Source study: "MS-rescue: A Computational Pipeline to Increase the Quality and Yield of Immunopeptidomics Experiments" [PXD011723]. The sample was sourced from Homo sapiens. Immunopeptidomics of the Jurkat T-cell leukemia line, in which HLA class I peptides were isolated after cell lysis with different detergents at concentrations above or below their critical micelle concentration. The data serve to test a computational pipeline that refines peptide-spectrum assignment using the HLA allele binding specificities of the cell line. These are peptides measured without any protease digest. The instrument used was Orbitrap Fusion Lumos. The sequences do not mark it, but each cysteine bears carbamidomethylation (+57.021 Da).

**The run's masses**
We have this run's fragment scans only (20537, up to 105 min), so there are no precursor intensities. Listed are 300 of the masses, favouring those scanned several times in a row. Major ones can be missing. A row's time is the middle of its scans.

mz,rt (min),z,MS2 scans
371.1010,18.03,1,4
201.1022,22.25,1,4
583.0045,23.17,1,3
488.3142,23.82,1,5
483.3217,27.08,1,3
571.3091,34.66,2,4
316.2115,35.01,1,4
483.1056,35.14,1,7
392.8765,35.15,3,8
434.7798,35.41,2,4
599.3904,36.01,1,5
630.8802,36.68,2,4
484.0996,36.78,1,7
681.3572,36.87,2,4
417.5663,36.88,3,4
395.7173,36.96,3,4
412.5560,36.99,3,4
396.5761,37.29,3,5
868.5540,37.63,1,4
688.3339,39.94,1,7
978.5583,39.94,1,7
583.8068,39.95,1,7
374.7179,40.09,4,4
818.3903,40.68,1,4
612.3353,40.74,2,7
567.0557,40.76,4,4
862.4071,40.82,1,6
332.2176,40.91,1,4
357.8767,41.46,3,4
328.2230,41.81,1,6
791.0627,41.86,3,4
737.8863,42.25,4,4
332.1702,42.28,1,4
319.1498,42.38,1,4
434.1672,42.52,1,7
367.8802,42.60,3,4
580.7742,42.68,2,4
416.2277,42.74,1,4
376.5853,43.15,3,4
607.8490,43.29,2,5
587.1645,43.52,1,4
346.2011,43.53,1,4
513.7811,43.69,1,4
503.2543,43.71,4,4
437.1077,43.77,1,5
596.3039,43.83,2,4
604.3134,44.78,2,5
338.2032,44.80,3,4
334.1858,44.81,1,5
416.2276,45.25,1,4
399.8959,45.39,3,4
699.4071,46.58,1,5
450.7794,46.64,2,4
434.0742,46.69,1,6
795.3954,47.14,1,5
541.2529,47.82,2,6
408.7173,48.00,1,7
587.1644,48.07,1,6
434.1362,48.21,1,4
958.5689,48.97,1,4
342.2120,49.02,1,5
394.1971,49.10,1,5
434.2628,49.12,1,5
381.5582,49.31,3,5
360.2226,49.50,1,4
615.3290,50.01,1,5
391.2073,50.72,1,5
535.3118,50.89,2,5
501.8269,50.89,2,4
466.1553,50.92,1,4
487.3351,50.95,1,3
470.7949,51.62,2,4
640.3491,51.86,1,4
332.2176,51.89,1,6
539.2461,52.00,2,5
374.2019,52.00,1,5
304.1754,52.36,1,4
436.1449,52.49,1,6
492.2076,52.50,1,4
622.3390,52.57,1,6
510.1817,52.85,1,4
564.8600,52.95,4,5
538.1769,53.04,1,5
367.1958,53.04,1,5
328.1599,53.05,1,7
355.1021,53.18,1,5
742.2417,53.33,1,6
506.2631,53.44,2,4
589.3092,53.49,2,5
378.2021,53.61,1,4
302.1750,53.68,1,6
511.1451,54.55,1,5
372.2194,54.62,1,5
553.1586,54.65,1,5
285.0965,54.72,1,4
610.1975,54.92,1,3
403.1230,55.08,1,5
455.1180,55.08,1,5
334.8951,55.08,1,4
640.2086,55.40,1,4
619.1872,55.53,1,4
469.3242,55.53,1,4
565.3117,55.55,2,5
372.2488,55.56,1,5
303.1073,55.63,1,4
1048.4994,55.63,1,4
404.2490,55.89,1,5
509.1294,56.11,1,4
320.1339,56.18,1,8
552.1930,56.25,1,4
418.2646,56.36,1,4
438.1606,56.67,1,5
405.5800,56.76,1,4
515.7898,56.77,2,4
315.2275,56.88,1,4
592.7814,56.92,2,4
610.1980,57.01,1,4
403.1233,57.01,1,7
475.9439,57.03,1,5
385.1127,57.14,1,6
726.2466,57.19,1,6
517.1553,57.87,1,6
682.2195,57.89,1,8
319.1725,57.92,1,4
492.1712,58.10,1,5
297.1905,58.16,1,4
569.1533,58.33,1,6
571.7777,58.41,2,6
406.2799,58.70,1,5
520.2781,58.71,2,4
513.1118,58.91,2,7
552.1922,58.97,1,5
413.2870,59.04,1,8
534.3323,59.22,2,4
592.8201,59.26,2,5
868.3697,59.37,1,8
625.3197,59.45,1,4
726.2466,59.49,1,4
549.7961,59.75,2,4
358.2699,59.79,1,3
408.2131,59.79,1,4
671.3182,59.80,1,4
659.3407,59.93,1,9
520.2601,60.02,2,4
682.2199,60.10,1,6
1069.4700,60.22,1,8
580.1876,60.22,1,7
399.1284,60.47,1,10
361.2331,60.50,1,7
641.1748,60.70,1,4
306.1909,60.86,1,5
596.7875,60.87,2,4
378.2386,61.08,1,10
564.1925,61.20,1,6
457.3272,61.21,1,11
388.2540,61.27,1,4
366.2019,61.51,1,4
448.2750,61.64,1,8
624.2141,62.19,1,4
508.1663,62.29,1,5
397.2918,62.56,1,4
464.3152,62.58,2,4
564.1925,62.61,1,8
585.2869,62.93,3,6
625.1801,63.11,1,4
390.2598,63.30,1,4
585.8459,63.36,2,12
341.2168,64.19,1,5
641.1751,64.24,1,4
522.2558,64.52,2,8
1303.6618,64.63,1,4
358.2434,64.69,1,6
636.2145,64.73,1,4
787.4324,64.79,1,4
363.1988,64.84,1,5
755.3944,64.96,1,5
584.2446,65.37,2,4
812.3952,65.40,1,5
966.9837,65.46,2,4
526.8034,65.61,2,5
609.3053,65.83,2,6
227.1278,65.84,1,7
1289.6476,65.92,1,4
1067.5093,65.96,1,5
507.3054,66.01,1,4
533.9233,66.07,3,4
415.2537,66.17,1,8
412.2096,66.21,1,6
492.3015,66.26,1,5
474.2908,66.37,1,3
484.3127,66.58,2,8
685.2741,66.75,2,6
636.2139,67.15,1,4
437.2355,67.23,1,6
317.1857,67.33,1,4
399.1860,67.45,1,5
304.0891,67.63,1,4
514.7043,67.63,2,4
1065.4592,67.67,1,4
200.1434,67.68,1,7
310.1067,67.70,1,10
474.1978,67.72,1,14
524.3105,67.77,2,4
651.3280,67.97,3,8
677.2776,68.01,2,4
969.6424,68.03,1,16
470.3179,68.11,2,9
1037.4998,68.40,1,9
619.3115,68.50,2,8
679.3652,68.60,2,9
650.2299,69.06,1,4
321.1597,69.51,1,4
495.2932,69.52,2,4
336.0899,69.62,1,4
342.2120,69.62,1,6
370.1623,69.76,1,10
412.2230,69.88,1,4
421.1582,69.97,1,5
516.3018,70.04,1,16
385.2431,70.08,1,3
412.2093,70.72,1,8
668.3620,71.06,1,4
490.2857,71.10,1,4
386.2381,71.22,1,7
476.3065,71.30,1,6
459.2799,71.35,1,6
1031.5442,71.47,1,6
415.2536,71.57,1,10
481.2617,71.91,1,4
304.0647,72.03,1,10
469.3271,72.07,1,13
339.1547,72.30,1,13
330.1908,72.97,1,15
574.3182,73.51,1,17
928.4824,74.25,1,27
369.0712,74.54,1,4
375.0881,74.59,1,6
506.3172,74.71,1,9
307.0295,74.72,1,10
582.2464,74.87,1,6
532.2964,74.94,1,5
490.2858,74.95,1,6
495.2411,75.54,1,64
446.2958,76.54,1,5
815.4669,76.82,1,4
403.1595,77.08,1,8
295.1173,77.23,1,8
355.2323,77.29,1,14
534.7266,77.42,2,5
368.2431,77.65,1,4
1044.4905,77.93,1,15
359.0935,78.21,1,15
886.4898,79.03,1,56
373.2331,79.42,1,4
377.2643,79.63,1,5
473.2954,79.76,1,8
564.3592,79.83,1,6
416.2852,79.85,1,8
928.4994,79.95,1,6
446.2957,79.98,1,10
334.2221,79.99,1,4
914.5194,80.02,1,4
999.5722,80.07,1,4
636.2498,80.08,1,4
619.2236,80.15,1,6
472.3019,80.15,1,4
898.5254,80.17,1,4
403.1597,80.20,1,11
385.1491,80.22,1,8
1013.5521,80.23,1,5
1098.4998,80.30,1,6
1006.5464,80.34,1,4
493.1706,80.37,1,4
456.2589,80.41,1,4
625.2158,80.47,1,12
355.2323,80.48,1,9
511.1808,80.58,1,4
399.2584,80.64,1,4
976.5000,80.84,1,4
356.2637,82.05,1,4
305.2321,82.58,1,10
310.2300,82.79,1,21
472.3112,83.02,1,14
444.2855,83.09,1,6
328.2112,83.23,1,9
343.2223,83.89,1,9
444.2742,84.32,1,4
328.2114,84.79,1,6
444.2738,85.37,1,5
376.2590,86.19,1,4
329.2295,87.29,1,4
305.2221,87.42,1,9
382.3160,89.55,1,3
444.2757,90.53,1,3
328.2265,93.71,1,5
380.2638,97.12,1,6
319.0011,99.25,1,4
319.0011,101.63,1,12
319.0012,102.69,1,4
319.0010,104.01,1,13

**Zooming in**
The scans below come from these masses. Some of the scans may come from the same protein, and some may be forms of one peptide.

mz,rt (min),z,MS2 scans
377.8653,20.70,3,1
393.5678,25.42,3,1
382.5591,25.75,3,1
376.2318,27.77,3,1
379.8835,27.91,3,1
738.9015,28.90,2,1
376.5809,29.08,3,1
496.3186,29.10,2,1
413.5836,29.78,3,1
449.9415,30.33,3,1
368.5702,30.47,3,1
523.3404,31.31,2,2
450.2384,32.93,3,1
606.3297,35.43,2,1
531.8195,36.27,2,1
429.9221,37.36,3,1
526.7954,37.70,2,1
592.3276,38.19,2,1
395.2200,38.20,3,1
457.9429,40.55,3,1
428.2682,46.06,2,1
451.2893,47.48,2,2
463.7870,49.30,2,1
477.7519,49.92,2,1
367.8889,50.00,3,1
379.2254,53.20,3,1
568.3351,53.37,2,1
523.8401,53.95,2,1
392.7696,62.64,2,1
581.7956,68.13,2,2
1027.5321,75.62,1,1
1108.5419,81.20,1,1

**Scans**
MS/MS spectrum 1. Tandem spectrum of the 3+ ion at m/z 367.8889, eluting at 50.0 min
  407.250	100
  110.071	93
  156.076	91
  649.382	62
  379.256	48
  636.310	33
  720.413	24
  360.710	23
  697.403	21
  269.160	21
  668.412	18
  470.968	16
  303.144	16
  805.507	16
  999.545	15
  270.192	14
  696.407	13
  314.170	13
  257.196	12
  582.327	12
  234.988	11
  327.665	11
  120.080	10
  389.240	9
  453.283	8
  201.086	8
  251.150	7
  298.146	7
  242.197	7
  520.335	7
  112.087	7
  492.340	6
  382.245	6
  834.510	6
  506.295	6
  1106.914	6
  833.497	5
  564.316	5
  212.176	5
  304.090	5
Putative peptide: RLHIEALLH
Match confidence: 99%
From: Insulin-degrading enzyme (IDE, P14735)
Explained peaks: Imm-H (110.071), Imm-R-NH3 (112.087), y1 (156.076), internal EA (201.086), a2 (242.197), y2-H2O (251.150), y2 (269.160), b2 (270.192), internal IEA (314.170), b6²⁺ (360.710), a3 (379.256), y3 (382.245), b3-H2O (389.240), b3 (407.250), y4 (453.283), a4 (492.340), b4 (520.335), y5-H2O (564.316), y5 (582.327), b5 (649.382), b6 (720.413), a7 (805.507), b7 (833.497)

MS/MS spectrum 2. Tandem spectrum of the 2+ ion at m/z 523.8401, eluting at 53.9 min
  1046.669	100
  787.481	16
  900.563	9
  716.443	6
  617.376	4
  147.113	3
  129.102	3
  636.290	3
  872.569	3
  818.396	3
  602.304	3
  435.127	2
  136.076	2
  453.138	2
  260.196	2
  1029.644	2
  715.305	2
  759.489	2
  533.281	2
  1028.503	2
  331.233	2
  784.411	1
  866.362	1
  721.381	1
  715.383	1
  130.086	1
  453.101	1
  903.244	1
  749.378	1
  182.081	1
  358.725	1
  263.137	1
Putative peptide: RLYALVALK
Match confidence: 99%
From: tRNA (guanosine(18)-2'-O)-methyltransferase TARBP1 (TARBP1, Q13395)
Explained peaks: y1-H2O (129.102), y1-NH3 (130.086), Imm-Y (136.076), y1 (147.113), y2 (260.196), y3 (331.233), b6²⁺ (358.725), b5 (617.376), b6 (716.443), a7 (759.489), b7 (787.481), a8 (872.569), b8 (900.563), p (1046.669)

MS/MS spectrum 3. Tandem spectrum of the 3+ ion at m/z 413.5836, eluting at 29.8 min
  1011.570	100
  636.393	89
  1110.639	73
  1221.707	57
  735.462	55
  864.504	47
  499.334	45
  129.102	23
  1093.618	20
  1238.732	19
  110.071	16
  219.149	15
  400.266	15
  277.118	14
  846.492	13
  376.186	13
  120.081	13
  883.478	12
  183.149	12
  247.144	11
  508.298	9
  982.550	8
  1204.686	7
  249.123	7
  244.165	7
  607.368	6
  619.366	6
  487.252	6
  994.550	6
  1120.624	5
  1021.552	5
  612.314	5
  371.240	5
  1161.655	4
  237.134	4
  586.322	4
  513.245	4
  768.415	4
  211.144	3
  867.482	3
Putative peptide: KVFEVHVRPK
Match confidence: 99%
From: Intercellular adhesion molecule 2 (ICAM2, P13598)
Explained peaks: Imm-H (110.071), Imm-F (120.081), y1-H2O (129.102), b2-NH3 (211.144), internal VF-CO (219.149), internal VH (237.134), y2 (244.165), internal VF (247.144), internal FE-CO (249.123), internal FE (277.118), internal VFE (376.186), y3 (400.266), b4-NH3 (487.252), y4 (499.334), internal FEVH (513.245), b5-NH3 (586.322), y5-NH3 (619.366), y5 (636.393), y6 (735.462), y7-H2O (846.492), y7 (864.504), y8-NH3 (994.550), y8 (1011.570), y9-NH3 (1093.618), y9 (1110.639), p (1238.732)

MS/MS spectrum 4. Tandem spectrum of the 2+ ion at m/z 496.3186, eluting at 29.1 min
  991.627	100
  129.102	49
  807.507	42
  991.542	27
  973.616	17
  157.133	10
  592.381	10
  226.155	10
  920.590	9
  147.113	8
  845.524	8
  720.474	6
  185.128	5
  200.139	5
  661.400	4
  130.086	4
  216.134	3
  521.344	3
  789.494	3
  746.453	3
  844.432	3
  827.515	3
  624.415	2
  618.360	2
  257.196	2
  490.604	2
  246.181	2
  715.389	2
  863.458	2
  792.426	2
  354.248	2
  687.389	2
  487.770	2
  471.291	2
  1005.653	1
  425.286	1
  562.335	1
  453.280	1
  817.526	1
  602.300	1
Putative peptide: ALSKAFKVK
Match confidence: 99%
From: Hypoxia up-regulated protein 1 (HYOU1, Q9Y4L1)
Explained peaks: y1-H2O (129.102), y1-NH3 (130.086), y1 (147.113), a2 (157.133), b2 (185.128), y2 (246.181), b5-H2O (453.280), b5 (471.291), y4 (521.344), y5 (592.381), b6 (618.360), y6 (720.474), b7 (746.453), y7-H2O (789.494), y7 (807.507), a8 (817.526), b8-H2O (827.515), b8 (845.524), y8 (920.590), p (991.627)

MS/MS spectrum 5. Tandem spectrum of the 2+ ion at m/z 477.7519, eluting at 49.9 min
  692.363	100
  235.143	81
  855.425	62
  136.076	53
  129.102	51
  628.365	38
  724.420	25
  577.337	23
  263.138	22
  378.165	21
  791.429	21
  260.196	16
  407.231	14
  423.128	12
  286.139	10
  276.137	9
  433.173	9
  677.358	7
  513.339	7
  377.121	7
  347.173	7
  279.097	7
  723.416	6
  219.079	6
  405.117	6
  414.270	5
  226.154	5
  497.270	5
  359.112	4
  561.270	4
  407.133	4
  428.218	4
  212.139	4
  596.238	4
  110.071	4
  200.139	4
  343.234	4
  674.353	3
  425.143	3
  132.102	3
Putative peptide: VYDVAM[+15.9949]KL
Match confidence: 99%
From: Deubiquitinating protein VCPIP1 (VCPIP1, Q96JH7)
Explained peaks: y1 (132.102), Imm-Y (136.076), internal AM[+15.9949] (219.079), a2 (235.143), y2 (260.196), b2 (263.138), internal M[+15.9949]K (276.137), internal YD (279.097), internal DVA (286.139), y3-CH4SO (343.234), internal AM[+15.9949]K (347.173), b3 (378.165), y3 (407.231), y4-CH4SO (414.270), y7²⁺ (428.218), internal DVAM[+15.9949] (433.173), y5-CH4SO (513.339), y5 (577.337), y6-CH4SO (628.365), y6-H2O (674.353), y6 (692.363), y7-CH4SO (791.429), y7 (855.425)

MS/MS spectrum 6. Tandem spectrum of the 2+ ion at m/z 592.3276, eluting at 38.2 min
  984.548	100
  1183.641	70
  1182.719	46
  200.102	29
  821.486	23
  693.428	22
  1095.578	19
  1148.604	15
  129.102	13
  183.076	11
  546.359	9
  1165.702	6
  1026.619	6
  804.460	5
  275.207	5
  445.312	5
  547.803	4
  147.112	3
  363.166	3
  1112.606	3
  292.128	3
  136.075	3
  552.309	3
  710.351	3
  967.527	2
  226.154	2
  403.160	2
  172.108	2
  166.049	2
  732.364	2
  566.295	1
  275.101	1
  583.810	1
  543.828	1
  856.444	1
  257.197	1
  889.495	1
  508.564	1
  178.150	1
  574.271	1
Putative peptide: AQYQFTGIKK
Match confidence: 99%
From: ATP synthase F(0) complex subunit k, mitochondrial (ATP5MK, Q96IX5)
Explained peaks: y1-H2O (129.102), Imm-Y (136.075), y1 (147.112), a2 (172.108), b2-NH3 (183.076), b2 (200.102), y2-H2O (257.197), y2 (275.207), internal QY (292.128), b3 (363.166), y4 (445.312), y5 (546.359), y9-H2O²⁺ (547.803), p-NH3²⁺ (583.810), y6 (693.428), y7-NH3 (804.460), y7 (821.486), y8-NH3 (967.527), y8 (984.548), y9-NH3 (1095.578), y9 (1112.606), p (1183.641)

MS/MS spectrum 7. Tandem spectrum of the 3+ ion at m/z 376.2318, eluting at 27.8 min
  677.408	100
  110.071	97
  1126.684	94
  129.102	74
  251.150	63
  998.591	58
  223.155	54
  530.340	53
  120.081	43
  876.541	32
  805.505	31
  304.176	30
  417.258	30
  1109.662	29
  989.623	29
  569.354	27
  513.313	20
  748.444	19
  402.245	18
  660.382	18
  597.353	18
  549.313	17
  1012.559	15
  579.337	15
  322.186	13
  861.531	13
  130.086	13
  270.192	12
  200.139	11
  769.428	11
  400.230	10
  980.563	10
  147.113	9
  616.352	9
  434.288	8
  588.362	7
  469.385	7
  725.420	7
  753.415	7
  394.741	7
Putative peptide: HLAKFLRNK
Match confidence: 99%
From: Polycomb group RING finger protein 2 (PCGF2, P35227)
Explained peaks: Imm-H (110.071), Imm-F (120.081), y1-H2O (129.102), y1-NH3 (130.086), y1 (147.113), internal AK (200.139), a2 (223.155), b2 (251.150), internal LR (270.192), b3-H2O (304.176), b3 (322.186), y6-NH3²⁺ (394.741), y3-NH3 (400.230), y3 (417.258), y4-NH3 (513.313), y4 (530.340), a5 (569.354), b5-H2O (579.337), b5 (597.353), y5-NH3 (660.382), y5 (677.408), y6 (805.505), y7 (876.541), y8 (989.623), p (1126.684)

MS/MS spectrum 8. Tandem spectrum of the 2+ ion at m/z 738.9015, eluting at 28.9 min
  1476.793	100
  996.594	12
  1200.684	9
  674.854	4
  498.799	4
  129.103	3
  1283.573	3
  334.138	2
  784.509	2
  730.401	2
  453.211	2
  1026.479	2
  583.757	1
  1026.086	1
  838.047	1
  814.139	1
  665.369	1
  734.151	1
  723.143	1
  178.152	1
Putative peptide: FEGFPDKQPRKK
Match confidence: 90%
From: Protein S100-A4 (S100A4, P26447)
Explained peaks: y1-H2O (129.103), b3 (334.138), y8²⁺ (498.799), y11²⁺ (665.369), y6 (784.509), y8 (996.594), y10 (1200.684), p (1476.793)

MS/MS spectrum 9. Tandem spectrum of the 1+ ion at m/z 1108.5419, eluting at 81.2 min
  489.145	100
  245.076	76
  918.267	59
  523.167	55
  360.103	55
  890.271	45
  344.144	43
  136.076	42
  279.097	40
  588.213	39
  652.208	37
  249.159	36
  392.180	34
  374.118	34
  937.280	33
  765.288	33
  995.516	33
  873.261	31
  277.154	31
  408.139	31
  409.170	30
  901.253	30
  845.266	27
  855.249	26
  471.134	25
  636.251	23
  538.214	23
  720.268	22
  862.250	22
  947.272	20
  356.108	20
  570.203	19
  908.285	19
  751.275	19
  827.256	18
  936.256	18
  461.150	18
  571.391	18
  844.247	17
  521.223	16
Putative peptide: IYDEDEVLL
Match confidence: 90%
From: Serine/threonine-protein phosphatase 2A 65 kDa regulatory subunit A alpha isoform (PPP2R1A, P30153) (or a close relative)
Explained peaks: Imm-Y (136.076), a2 (249.159), b2 (277.154), b3 (392.180), b4 (521.223), b5 (636.251), b6 (765.288)

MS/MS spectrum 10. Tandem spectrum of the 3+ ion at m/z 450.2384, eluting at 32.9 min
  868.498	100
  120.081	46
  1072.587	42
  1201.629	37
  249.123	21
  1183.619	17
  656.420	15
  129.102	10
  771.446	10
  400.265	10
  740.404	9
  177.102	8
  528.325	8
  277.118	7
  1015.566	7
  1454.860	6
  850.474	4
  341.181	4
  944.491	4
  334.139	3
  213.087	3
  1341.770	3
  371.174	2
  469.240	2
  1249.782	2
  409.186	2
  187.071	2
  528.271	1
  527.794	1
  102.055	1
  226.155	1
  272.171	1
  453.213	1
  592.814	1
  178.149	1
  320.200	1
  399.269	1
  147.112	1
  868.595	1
Relative to scan 8, this peptide measures about 128.10 Da lighter. The peaks in common include scan 8's b3. Moved by the same mass: scan 8's y6 to 656.420 (y5 here), y8 to 868.498 (y7 here), y10 to 1072.587 (y9 here).
Putative peptide: FEGFPDKQPRK
Match confidence: 99%
From: Protein S100-A4 (S100A4, P26447)
Explained peaks: Imm-E (102.055), Imm-F (120.081), y1-H2O (129.102), y1 (147.112), internal EG (187.071), internal PD (213.087), a2 (249.123), b2 (277.118), y5-NH3²⁺ (320.200), b3 (334.139), internal PDK (341.181), y3 (400.265), internal PDKQ (469.240), y9-H2O²⁺ (527.794), y4 (528.325), y5 (656.420), y6 (771.446), y7 (868.498), y8 (1015.566), y9 (1072.587), y10-H2O (1183.619), y10 (1201.629)

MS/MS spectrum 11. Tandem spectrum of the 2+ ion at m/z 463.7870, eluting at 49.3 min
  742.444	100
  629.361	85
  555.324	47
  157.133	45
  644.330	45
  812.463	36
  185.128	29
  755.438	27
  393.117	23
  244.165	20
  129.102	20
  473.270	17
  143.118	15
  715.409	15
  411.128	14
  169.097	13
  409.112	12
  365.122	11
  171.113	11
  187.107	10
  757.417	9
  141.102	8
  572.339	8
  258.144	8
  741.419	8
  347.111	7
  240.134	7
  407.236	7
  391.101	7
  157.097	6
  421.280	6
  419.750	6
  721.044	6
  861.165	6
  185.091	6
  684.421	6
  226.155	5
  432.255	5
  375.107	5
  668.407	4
Putative peptide: ALLGVTGAPK
Match confidence: 99%
From: Deubiquitinating protein VCPIP1 (VCPIP1, Q96JH7)
Explained peaks: y1-H2O (129.102), internal AP-CO (141.102), internal LG-CO (143.118), internal GV (157.097), a2 (157.133), internal AP (169.097), internal LG (171.113), b2 (185.128), y2-H2O (226.155), internal GVT-H2O (240.134), y2 (244.165), internal GVT (258.144), y9-NH3²⁺ (419.750), y5 (473.270), y6 (572.339), y7 (629.361), y8 (742.444)

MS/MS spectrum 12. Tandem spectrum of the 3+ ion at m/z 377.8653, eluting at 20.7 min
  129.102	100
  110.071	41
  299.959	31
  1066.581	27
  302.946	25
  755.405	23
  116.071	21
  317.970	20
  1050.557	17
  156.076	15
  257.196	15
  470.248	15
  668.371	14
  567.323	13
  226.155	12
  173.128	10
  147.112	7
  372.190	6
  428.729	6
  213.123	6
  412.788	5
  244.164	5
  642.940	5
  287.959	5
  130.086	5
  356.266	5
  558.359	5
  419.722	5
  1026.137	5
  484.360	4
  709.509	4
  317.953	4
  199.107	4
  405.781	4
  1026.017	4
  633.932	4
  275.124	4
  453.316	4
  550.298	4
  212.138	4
Putative peptide: KM[+15.9949]TSTTRYK
Match confidence: 99%
From: Pre-mRNA-processing factor 40 homolog A (PRPF40A, O75400)
Explained peaks: y1-H2O (129.102), y1-NH3 (130.086), y1 (147.112), b2-CH4SO (212.138), p-NH3³⁺ (372.190), y7-H2O²⁺ (419.722), y7²⁺ (428.729), y4-NH3 (550.298), y4 (567.323), y5 (668.371), y6 (755.405)

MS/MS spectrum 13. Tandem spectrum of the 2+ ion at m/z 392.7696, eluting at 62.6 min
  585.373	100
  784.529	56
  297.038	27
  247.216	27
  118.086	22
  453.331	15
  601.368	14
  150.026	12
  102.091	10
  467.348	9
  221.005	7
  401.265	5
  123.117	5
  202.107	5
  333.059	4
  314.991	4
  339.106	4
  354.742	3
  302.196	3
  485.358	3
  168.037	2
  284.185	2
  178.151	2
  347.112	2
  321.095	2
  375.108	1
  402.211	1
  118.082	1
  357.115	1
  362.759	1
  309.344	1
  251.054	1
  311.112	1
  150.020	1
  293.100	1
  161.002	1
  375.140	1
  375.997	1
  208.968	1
Putative peptide: unidentified

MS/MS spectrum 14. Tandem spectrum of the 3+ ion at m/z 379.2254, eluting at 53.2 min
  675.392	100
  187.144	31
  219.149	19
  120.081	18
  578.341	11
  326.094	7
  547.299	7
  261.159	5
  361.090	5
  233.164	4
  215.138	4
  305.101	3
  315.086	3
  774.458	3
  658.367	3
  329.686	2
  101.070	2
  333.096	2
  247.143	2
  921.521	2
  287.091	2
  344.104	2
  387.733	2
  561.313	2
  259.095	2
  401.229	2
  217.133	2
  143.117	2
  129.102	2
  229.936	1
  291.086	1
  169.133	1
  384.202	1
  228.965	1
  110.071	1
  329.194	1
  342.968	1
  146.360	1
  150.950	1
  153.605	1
Putative peptide: TLFVPFRQK
Match confidence: 99%
From: Pannexin-1 (PANX1, Q96RD7)
Explained peaks: Imm-Q (101.070), Imm-F (120.081), y1-H2O (129.102), a2 (187.144), b2 (215.138), internal FV-CO (219.149), internal LF-CO (233.164), internal FV (247.143), internal LF (261.159), y5-NH3²⁺ (329.686), y6²⁺ (387.733), internal PFR (401.229), y4-NH3 (561.313), y4 (578.341), y5-NH3 (658.367), y5 (675.392), y6 (774.458), y7 (921.521)

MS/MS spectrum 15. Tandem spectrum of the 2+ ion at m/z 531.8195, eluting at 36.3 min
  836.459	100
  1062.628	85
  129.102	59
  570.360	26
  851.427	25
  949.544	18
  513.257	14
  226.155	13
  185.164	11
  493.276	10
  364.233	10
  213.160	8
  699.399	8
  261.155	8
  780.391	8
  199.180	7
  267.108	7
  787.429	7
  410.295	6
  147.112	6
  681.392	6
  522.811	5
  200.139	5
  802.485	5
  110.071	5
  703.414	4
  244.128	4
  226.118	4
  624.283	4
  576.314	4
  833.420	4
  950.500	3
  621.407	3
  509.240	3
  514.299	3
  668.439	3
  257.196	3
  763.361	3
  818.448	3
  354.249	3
Putative peptide: LLHEPIVNK
Match confidence: 99%
From: Pescadillo homolog (PES1, O00541)
Explained peaks: Imm-H (110.071), y1-H2O (129.102), y1 (147.112), internal IV-CO (185.164), a2 (199.180), internal IV (213.160), y2-NH3 (244.128), y2 (261.155), internal HE (267.108), b3 (364.233), b4 (493.276), p-H2O²⁺ (522.811), y5 (570.360), y6-H2O (681.392), y6 (699.399), b6 (703.414), b7 (802.485), y7-H2O (818.448), y7 (836.459), y8 (949.544), p (1062.628)

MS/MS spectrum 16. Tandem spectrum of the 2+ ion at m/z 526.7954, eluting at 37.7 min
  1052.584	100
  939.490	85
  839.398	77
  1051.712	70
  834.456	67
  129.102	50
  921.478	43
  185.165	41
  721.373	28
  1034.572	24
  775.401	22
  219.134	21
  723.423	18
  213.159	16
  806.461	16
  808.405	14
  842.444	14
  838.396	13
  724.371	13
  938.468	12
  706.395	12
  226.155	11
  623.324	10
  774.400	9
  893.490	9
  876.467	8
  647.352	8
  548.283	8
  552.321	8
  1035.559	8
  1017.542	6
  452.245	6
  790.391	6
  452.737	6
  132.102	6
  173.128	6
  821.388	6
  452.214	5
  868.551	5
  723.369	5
Putative peptide: LPRQGPGQSL
Match confidence: 99%
From: Pleckstrin homology domain-containing family A member 7 (PLEKHA7, Q6IQ23)
Explained peaks: y1 (132.102), y2 (219.134), b9-H2O²⁺ (452.245), b9-NH3²⁺ (452.737), b5 (552.321), b7 (706.395), a8 (806.461), b8 (834.456), y8 (842.444), a9 (893.490), b9 (921.478), y9 (939.490), p (1052.584)

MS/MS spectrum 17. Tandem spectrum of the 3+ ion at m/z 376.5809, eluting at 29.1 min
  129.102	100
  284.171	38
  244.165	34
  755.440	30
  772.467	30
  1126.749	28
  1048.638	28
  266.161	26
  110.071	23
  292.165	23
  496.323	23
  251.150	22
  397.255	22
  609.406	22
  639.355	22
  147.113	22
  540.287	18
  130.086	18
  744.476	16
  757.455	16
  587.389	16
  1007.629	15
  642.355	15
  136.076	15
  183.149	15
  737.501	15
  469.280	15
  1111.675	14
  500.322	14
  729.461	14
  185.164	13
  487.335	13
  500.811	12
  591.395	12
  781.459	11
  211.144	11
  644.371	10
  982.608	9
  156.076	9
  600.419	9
Putative peptide: KVYKLVIHK
Match confidence: 99%
From: GATOR1 complex protein DEPDC5 (DEPDC5, O75140)
Explained peaks: Imm-H (110.071), y1-H2O (129.102), y1-NH3 (130.086), Imm-Y (136.076), y1 (147.113), b2-NH3 (211.144), y2-H2O (266.161), y2 (284.171), y3 (397.255), y4 (496.323), y8²⁺ (500.322), y5 (609.406), y6 (737.501), y8-NH3 (982.608)

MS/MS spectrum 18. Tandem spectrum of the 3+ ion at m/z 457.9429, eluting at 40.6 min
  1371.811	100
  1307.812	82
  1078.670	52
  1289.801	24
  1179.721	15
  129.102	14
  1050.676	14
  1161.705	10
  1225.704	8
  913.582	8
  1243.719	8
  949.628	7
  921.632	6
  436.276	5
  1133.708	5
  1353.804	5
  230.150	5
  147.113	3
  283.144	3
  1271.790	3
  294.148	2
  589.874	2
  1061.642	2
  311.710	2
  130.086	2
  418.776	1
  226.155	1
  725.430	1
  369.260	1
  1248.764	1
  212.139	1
Putative peptide: RVIPRITIEM[+15.9949]K
Match confidence: 99%
From: DNA topoisomerase 2-alpha (TOP2A, P11388)
Explained peaks: y1-H2O (129.102), y1-NH3 (130.086), y1 (147.113), y2-CH4SO (230.150), y2 (294.148), b5²⁺ (311.710), b3 (369.260), b7²⁺ (418.776), a8 (921.632), b8 (949.628), a9 (1050.676), b9-NH3 (1061.642), b9 (1078.670), b10-CH4SO (1161.705), b10 (1225.704), p (1371.811)

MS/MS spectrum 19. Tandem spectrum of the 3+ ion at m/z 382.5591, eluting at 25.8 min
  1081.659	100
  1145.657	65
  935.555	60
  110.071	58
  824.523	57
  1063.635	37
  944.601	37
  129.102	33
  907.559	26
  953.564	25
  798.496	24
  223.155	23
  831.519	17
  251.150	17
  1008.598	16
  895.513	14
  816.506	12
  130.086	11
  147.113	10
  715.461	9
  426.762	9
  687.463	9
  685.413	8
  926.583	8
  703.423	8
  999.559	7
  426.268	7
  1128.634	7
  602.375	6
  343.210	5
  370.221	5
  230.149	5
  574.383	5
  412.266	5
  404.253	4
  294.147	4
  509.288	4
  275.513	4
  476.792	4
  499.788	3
Putative peptide: HLFRKGIM[+15.9949]K
Match confidence: 99%
From: Mediator of RNA polymerase II transcription subunit 18 (MED18, Q9BUE0)
Explained peaks: Imm-H (110.071), y1-H2O (129.102), y1-NH3 (130.086), y1 (147.113), a2 (223.155), y2-CH4SO (230.149), b2 (251.150), y2 (294.147), b6²⁺ (370.221), b7²⁺ (426.762), y7-CH4SO (831.519), y7 (895.513), b8-CH4SO (935.555), y8-CH4SO (944.601), b8 (999.559), y8 (1008.598), p (1145.657)

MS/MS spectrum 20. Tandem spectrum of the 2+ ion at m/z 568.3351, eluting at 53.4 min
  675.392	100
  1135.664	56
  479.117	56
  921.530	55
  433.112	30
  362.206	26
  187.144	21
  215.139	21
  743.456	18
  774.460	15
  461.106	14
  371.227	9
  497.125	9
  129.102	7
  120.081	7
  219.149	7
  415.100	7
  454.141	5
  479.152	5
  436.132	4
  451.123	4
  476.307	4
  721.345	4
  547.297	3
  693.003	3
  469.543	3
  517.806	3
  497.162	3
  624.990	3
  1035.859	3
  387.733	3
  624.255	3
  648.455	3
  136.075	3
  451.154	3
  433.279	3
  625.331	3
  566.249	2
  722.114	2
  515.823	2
Same neutral mass as scan 14, at another charge and at about the same time. The peaks in common include that scan's b2, y5, y6, y6²⁺ and y7.
Putative peptide: TLFVPFRQK
Match confidence: 99%
From: Pannexin-1 (PANX1, Q96RD7)
Explained peaks: Imm-F (120.081), y1-H2O (129.102), a2 (187.144), b2 (215.139), b3 (362.206), y6²⁺ (387.733), y8²⁺ (517.806), y5 (675.392), y6 (774.460), y7 (921.530), p (1135.664)

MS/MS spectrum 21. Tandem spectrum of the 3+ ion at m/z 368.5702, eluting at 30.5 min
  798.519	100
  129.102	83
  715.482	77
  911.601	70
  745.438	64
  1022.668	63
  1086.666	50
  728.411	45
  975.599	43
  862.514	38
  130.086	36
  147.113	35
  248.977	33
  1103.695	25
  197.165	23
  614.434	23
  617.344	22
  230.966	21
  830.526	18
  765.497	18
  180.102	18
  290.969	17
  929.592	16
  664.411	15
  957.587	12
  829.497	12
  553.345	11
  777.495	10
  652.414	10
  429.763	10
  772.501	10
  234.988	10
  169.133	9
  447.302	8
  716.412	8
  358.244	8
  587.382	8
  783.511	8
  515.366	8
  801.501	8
Putative peptide: KLM[+15.9949]TVRIVK
Match confidence: 99%
From: Small ribosomal subunit protein uS7 (RPS5, P46782)
Explained peaks: y1-H2O (129.102), y1-NH3 (130.086), y1 (147.113), y6²⁺ (358.244), b7²⁺ (429.763), y4 (515.366), y5 (614.434), y6 (715.482), b6-NH3 (728.411), b6 (745.438), y7-CH4SO (798.519), y7 (862.514), y8-CH4SO (911.601), a8 (929.592), b8 (957.587), y8 (975.599), p (1103.695)

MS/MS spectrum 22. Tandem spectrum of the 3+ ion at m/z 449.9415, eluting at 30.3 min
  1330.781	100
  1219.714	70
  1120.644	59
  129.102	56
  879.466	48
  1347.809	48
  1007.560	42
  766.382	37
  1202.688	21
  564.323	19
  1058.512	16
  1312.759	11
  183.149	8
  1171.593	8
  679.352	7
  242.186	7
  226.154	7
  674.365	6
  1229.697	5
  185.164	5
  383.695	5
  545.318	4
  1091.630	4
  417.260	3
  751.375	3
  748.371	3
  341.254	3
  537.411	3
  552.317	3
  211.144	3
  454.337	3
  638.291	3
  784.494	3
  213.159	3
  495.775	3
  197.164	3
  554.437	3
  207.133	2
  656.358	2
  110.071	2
Putative peptide: KVLKISDNRFK
Match confidence: 99%
From: Brefeldin A-inhibited guanine nucleotide-exchange protein 1 (ARFGEF1, Q9Y6D6)
Explained peaks: y1-H2O (129.102), internal VL-CO (185.164), b2-NH3 (211.144), internal VL (213.159), internal LK (242.186), b3 (341.254), y6²⁺ (383.695), internal VLKI (454.337), y8-NH3²⁺ (495.775), y9-NH3²⁺ (552.317), y4 (564.323), y5 (679.352), y6-H2O (748.371), y6 (766.382), b7 (784.494), y7 (879.466), y8 (1007.560), y9 (1120.644), y10-NH3 (1202.688), y10 (1219.714), p (1347.809)

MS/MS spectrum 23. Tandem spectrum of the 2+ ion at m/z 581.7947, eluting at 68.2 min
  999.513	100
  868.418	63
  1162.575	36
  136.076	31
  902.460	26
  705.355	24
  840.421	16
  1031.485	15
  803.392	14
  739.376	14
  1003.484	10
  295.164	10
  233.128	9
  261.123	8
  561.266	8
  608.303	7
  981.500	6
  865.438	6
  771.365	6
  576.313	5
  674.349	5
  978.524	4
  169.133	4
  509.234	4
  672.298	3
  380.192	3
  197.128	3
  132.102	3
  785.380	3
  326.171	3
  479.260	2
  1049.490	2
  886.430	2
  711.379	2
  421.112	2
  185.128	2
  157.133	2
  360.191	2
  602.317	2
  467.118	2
Putative peptide: YPVEIHEYL
Match confidence: 99%
From: Nuclear nucleic acid-binding protein C1D (C1D, Q13901)
Explained peaks: y1 (132.102), Imm-Y (136.076), internal PV-CO (169.133), internal PV (197.128), a2 (233.128), b2 (261.123), y2 (295.164), internal PVE (326.171), b3 (360.191), internal EIH (380.192), internal VEIH (479.260), internal EIHE (509.234), y4 (561.266), internal PVEIH (576.313), b5 (602.317), y5 (674.349), internal PVEIHE (705.355), a6 (711.379), b6 (739.376), y6-H2O (785.380), y6 (803.392), a7 (840.421), b7 (868.418), y7 (902.460), y8-H2O (981.500), y8 (999.513), a8 (1003.484), b8 (1031.485), p (1162.575)

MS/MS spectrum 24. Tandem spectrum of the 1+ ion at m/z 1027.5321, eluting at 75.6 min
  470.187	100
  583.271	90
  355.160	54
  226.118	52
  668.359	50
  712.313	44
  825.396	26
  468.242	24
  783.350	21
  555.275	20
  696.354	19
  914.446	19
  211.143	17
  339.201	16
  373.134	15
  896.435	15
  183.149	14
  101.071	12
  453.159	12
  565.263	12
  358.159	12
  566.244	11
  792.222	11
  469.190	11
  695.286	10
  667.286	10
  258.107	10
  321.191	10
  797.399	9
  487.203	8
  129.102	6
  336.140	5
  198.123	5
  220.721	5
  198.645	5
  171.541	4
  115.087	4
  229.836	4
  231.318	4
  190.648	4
Putative peptide: LPQEDLEAL
Match confidence: 99%
From: Serine/threonine-protein phosphatase 2A 65 kDa regulatory subunit A alpha isoform (PPP2R1A, P30153)
Explained peaks: Imm-Q (101.071), a2 (183.149), b2 (211.143), b3 (339.201), internal PQE (355.160), internal EDL (358.159), internal QED (373.134), b4 (468.242), internal PQED (470.187), internal EDLE (487.203), a5 (555.275), b5-H2O (565.263), b5-NH3 (566.244), b5 (583.271), a6 (668.359), b6 (696.354), internal PQEDLE (712.313), a7 (797.399), b7 (825.396), b8 (896.435), y8 (914.446)

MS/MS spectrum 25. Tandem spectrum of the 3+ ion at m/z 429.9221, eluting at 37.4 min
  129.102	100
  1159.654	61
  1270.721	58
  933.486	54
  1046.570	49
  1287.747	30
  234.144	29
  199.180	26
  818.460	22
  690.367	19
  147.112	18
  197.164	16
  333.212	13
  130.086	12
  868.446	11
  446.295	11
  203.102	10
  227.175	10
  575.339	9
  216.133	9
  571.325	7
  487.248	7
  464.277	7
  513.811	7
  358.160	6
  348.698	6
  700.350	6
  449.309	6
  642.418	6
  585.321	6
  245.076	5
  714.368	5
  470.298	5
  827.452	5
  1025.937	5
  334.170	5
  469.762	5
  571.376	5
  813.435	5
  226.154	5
Putative peptide: KLLDKDELVSK
Match confidence: 99%
From: tRNA (guanosine(18)-2'-O)-methyltransferase TARBP1 (TARBP1, Q13395)
Explained peaks: y1-H2O (129.102), y1-NH3 (130.086), y1 (147.112), internal LL-CO (199.180), y2-H2O (216.133), internal LL (227.175), y2 (234.144), internal DE (245.076), y3 (333.212), b6-NH3²⁺ (348.698), internal DEL (358.160), y4 (446.295), b8-NH3²⁺ (469.762), b4 (470.298), b10²⁺ (571.325), y5 (575.339), y6 (690.367), y7 (818.460), y8 (933.486), y9 (1046.570), y10 (1159.654), p (1287.747)

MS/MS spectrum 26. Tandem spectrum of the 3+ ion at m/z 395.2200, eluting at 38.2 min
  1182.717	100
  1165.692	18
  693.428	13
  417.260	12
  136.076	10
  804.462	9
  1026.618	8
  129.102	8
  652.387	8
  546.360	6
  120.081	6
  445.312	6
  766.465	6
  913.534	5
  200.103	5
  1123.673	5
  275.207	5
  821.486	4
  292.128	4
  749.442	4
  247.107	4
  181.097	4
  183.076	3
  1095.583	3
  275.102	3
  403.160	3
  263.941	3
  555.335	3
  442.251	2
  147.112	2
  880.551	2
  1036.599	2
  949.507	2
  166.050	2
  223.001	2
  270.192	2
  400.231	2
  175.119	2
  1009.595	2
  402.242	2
Same neutral mass as scan 6, at another charge and at about the same time. Recurring here: scan 6's b2, y1, y2, y4, y5, y6 and y7.
Putative peptide: AQYQFTGIKK
Match confidence: 99%
From: ATP synthase F(0) complex subunit k, mitochondrial (ATP5MK, Q96IX5)
Explained peaks: Imm-F (120.081), y1-H2O (129.102), Imm-Y (136.076), y1 (147.112), b2-NH3 (183.076), b2 (200.103), y2 (275.207), y7-H2O²⁺ (402.242), y4 (445.312), y5 (546.360), y6 (693.428), y7-NH3 (804.462), y7 (821.486), y9-NH3 (1095.583)
Likely co-fragmented peptide: RLFPPLRQR [z=3] - y1 (175.119), b2 (270.192), b3 (417.260), y6 (766.465), b7 (880.551), y7 (913.534), y8 (1026.618)

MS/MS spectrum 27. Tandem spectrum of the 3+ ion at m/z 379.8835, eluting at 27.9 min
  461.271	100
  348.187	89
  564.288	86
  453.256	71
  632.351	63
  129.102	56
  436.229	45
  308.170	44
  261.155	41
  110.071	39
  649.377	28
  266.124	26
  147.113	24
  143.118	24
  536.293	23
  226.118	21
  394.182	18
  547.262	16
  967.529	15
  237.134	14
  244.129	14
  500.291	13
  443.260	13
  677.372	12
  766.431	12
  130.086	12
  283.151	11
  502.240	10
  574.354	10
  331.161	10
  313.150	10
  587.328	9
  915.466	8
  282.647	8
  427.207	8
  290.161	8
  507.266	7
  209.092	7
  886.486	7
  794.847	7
Putative peptide: AVHQQILSNK
Match confidence: 99%
From: Nucleoside diphosphate kinase 6 (NME6, O75414)
Explained peaks: Imm-H (110.071), y1-H2O (129.102), y1-NH3 (130.086), a2 (143.118), y1 (147.113), internal VH (237.134), y2-NH3 (244.129), y2 (261.155), internal HQ (266.124), b5²⁺ (282.647), b3-H2O (290.161), b3 (308.170), y3-NH3 (331.161), y3 (348.187), internal HQQ (394.182), b4 (436.229), y4-H2O (443.260), y4 (461.271), internal HQQI (507.266), a5 (536.293), b5-NH3 (547.262), b5 (564.288), y5 (574.354), a6 (649.377), b6 (677.372), y8 (967.529)

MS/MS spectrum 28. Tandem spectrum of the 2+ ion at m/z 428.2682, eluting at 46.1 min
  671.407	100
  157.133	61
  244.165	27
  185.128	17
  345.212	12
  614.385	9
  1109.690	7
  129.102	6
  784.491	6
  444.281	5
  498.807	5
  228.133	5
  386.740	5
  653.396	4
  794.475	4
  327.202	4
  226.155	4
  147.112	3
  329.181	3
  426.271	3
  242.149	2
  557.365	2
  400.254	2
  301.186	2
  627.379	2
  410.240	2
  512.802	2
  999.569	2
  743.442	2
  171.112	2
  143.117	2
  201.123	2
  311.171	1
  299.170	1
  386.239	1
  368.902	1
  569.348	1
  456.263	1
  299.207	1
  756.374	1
Putative peptide: ALGGIVTPK
Match confidence: 99%
From: Tectonic-2 (TCTN2, Q96GX1)
Explained peaks: y1-H2O (129.102), internal LG-CO (143.117), y1 (147.112), a2 (157.133), internal LG (171.112), b2 (185.128), internal VT (201.123), y2-H2O (226.155), internal LGG (228.133), b3 (242.149), y2 (244.165), b4 (299.170), y3-H2O (327.202), y3 (345.212), y4-H2O (426.271), y4 (444.281), y5 (557.365), y6 (614.385), y7-H2O (653.396), y7 (671.407), y8 (784.491)

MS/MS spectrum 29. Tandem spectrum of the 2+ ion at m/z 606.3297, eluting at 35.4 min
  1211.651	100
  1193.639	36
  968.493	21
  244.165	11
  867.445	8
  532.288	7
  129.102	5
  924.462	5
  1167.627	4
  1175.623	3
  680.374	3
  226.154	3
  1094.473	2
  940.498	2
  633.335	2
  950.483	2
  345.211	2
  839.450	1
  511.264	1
Putative peptide: RLFDTPHTPK
Match confidence: 90%
From: Wee1-like protein kinase (WEE1, P30291)
Explained peaks: y1-H2O (129.102), y2-H2O (226.154), y2 (244.165), y3 (345.211), b4 (532.288), b5 (633.335), y6 (680.374), a7 (839.450), b7 (867.445), y8-H2O (924.462), a8 (940.498), b8-H2O (950.483), b8 (968.493), p (1211.651)

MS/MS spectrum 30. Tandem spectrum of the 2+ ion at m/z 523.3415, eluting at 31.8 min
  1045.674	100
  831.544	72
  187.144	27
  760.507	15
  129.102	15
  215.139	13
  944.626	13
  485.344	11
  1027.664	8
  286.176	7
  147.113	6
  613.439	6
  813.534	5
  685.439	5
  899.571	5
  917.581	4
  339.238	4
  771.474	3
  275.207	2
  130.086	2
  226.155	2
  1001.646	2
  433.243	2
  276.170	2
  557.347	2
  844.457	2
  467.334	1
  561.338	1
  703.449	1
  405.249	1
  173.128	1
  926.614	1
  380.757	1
Putative peptide: TLAFKPIKK
Match confidence: 99%
From: DNA topoisomerase 2-alpha (TOP2A, P11388)
Explained peaks: y1-H2O (129.102), y1-NH3 (130.086), y1 (147.113), a2 (187.144), b2 (215.139), internal KP (226.155), y2 (275.207), internal FK (276.170), b3 (286.176), internal KPI (339.238), y6²⁺ (380.757), a4 (405.249), b4 (433.243), y4-H2O (467.334), y4 (485.344), b5 (561.338), y5 (613.439), y6 (760.507), b7 (771.474), y7 (831.544), b8 (899.571), y8 (944.626), p (1045.674)

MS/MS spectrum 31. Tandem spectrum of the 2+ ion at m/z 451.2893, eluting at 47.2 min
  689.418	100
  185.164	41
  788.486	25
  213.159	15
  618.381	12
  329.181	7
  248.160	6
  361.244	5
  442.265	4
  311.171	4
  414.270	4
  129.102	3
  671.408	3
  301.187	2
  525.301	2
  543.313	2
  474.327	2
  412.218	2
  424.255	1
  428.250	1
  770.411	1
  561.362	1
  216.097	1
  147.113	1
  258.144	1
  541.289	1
Putative peptide: IVAGSLITK
Match confidence: 99%
From: Pre-mRNA-processing factor 40 homolog A (PRPF40A, O75400)
Explained peaks: y1-H2O (129.102), y1 (147.113), a2 (185.164), b2 (213.159), internal AGS (216.097), y2 (248.160), internal GSL (258.144), internal AGSL (329.181), y3 (361.244), b5 (428.250), y4 (474.327), y5 (561.362), y6 (618.381), y7-H2O (671.408), y7 (689.418), y8 (788.486)

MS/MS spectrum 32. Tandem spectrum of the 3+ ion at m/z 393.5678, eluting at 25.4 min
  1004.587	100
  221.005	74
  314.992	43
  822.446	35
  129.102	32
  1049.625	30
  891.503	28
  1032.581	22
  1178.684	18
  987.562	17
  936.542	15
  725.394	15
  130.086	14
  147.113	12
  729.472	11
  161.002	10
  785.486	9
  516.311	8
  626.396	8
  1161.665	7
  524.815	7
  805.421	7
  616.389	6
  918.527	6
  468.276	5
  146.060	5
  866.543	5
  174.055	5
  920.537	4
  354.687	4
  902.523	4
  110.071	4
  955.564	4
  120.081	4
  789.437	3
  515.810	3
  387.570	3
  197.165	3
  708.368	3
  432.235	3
Putative peptide: RQFHRPPLK
Match confidence: 99%
From: Transcription initiation factor TFIID subunit 1-like (TAF1L, Q8IZX4) (or a close relative)
Explained peaks: Imm-H (110.071), Imm-F (120.081), y1-H2O (129.102), y1-NH3 (130.086), y1 (147.113), b5-NH3²⁺ (354.687), b3 (432.235), b5-NH3 (708.368), b5 (725.394), b6-NH3 (805.421), b6 (822.446), a8 (1004.587), b8 (1032.581), p (1178.684)

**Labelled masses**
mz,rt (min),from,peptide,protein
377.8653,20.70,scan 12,KM[+15.9949]TSTTRYK,PRPF40A
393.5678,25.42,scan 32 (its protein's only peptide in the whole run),RQFHRPPLK,TAF1L (or a close relative) (rests on one peptide)
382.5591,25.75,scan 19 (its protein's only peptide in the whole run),HLFRKGIM[+15.9949]K,MED18 (rests on one peptide)
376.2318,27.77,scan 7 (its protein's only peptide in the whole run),HLAKFLRNK,PCGF2 (rests on one peptide)
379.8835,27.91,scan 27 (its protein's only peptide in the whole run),AVHQQILSNK,NME6 (rests on one peptide)
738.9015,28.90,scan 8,FEGFPDKQPRKK,S100A4
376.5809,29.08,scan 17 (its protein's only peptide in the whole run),KVYKLVIHK,DEPDC5 (rests on one peptide)
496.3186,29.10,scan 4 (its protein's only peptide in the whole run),ALSKAFKVK,HYOU1 (rests on one peptide)
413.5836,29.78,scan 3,KVFEVHVRPK,ICAM2
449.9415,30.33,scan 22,KVLKISDNRFK,ARFGEF1
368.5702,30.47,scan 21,KLM[+15.9949]TVRIVK,RPS5
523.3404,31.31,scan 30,TLAFKPIKK,TOP2A
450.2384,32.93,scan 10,FEGFPDKQPRK,S100A4
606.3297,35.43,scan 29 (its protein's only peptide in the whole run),RLFDTPHTPK,WEE1 (rests on one peptide)
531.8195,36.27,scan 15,LLHEPIVNK,PES1
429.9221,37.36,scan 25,KLLDKDELVSK,TARBP1
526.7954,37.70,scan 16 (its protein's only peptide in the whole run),LPRQGPGQSL,PLEKHA7 (rests on one peptide)
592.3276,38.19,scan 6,AQYQFTGIKK,ATP5MK
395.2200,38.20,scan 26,AQYQFTGIKK,ATP5MK
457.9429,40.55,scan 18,RVIPRITIEM[+15.9949]K,TOP2A
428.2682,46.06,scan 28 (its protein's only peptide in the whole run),ALGGIVTPK,TCTN2 (rests on one peptide)
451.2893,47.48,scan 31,IVAGSLITK,PRPF40A
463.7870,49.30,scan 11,ALLGVTGAPK,VCPIP1
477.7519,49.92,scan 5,VYDVAM[+15.9949]KL,VCPIP1
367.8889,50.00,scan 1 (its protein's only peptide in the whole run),RLHIEALLH,IDE (rests on one peptide)
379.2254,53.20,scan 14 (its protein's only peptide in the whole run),TLFVPFRQK,PANX1 (rests on one peptide)
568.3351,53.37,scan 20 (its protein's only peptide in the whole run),TLFVPFRQK,PANX1 (rests on one peptide)
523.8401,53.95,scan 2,RLYALVALK,TARBP1
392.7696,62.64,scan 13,no label,-
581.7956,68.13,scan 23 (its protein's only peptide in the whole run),YPVEIHEYL,C1D (rests on one peptide)
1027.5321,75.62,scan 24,LPQEDLEAL,PPP2R1A
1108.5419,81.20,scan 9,IYDEDEVLL,PPP2R1A (or a close relative)

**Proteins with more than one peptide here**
- Scans 2 and 25: 2 peptides of tRNA (guanosine(18)-2'-O)-methyltransferase TARBP1 (TARBP1, Q13395). These scans cover residues 1144-1154 and 1287-1295 of its 1621 residues.
- Scans 5 and 11: 2 peptides of Deubiquitinating protein VCPIP1 (VCPIP1, Q96JH7). These scans cover residues 102-111 and 622-629 of its 1222 residues.
- Scans 8 and 10: 2 peptides of Protein S100-A4 (S100A4, P26447). These scans cover residues 90-101 of its 101 residues.
- Scans 9 and 24: 2 peptides of Serine/threonine-protein phosphatase 2A 65 kDa regulatory subunit A alpha isoform (PPP2R1A, P30153). These scans cover residues 59-67 and 235-243 of its 589 residues. 1 of the peptides could also come from a close relative.
- Scans 12 and 31: 2 peptides of Pre-mRNA-processing factor 40 homolog A (PRPF40A, O75400). These scans cover residues 225-233 and 476-484 of its 957 residues.
- Scans 18 and 30: 2 peptides of DNA topoisomerase 2-alpha (TOP2A, P11388). These scans cover residues 1218-1228 and 1279-1287 of its 1531 residues.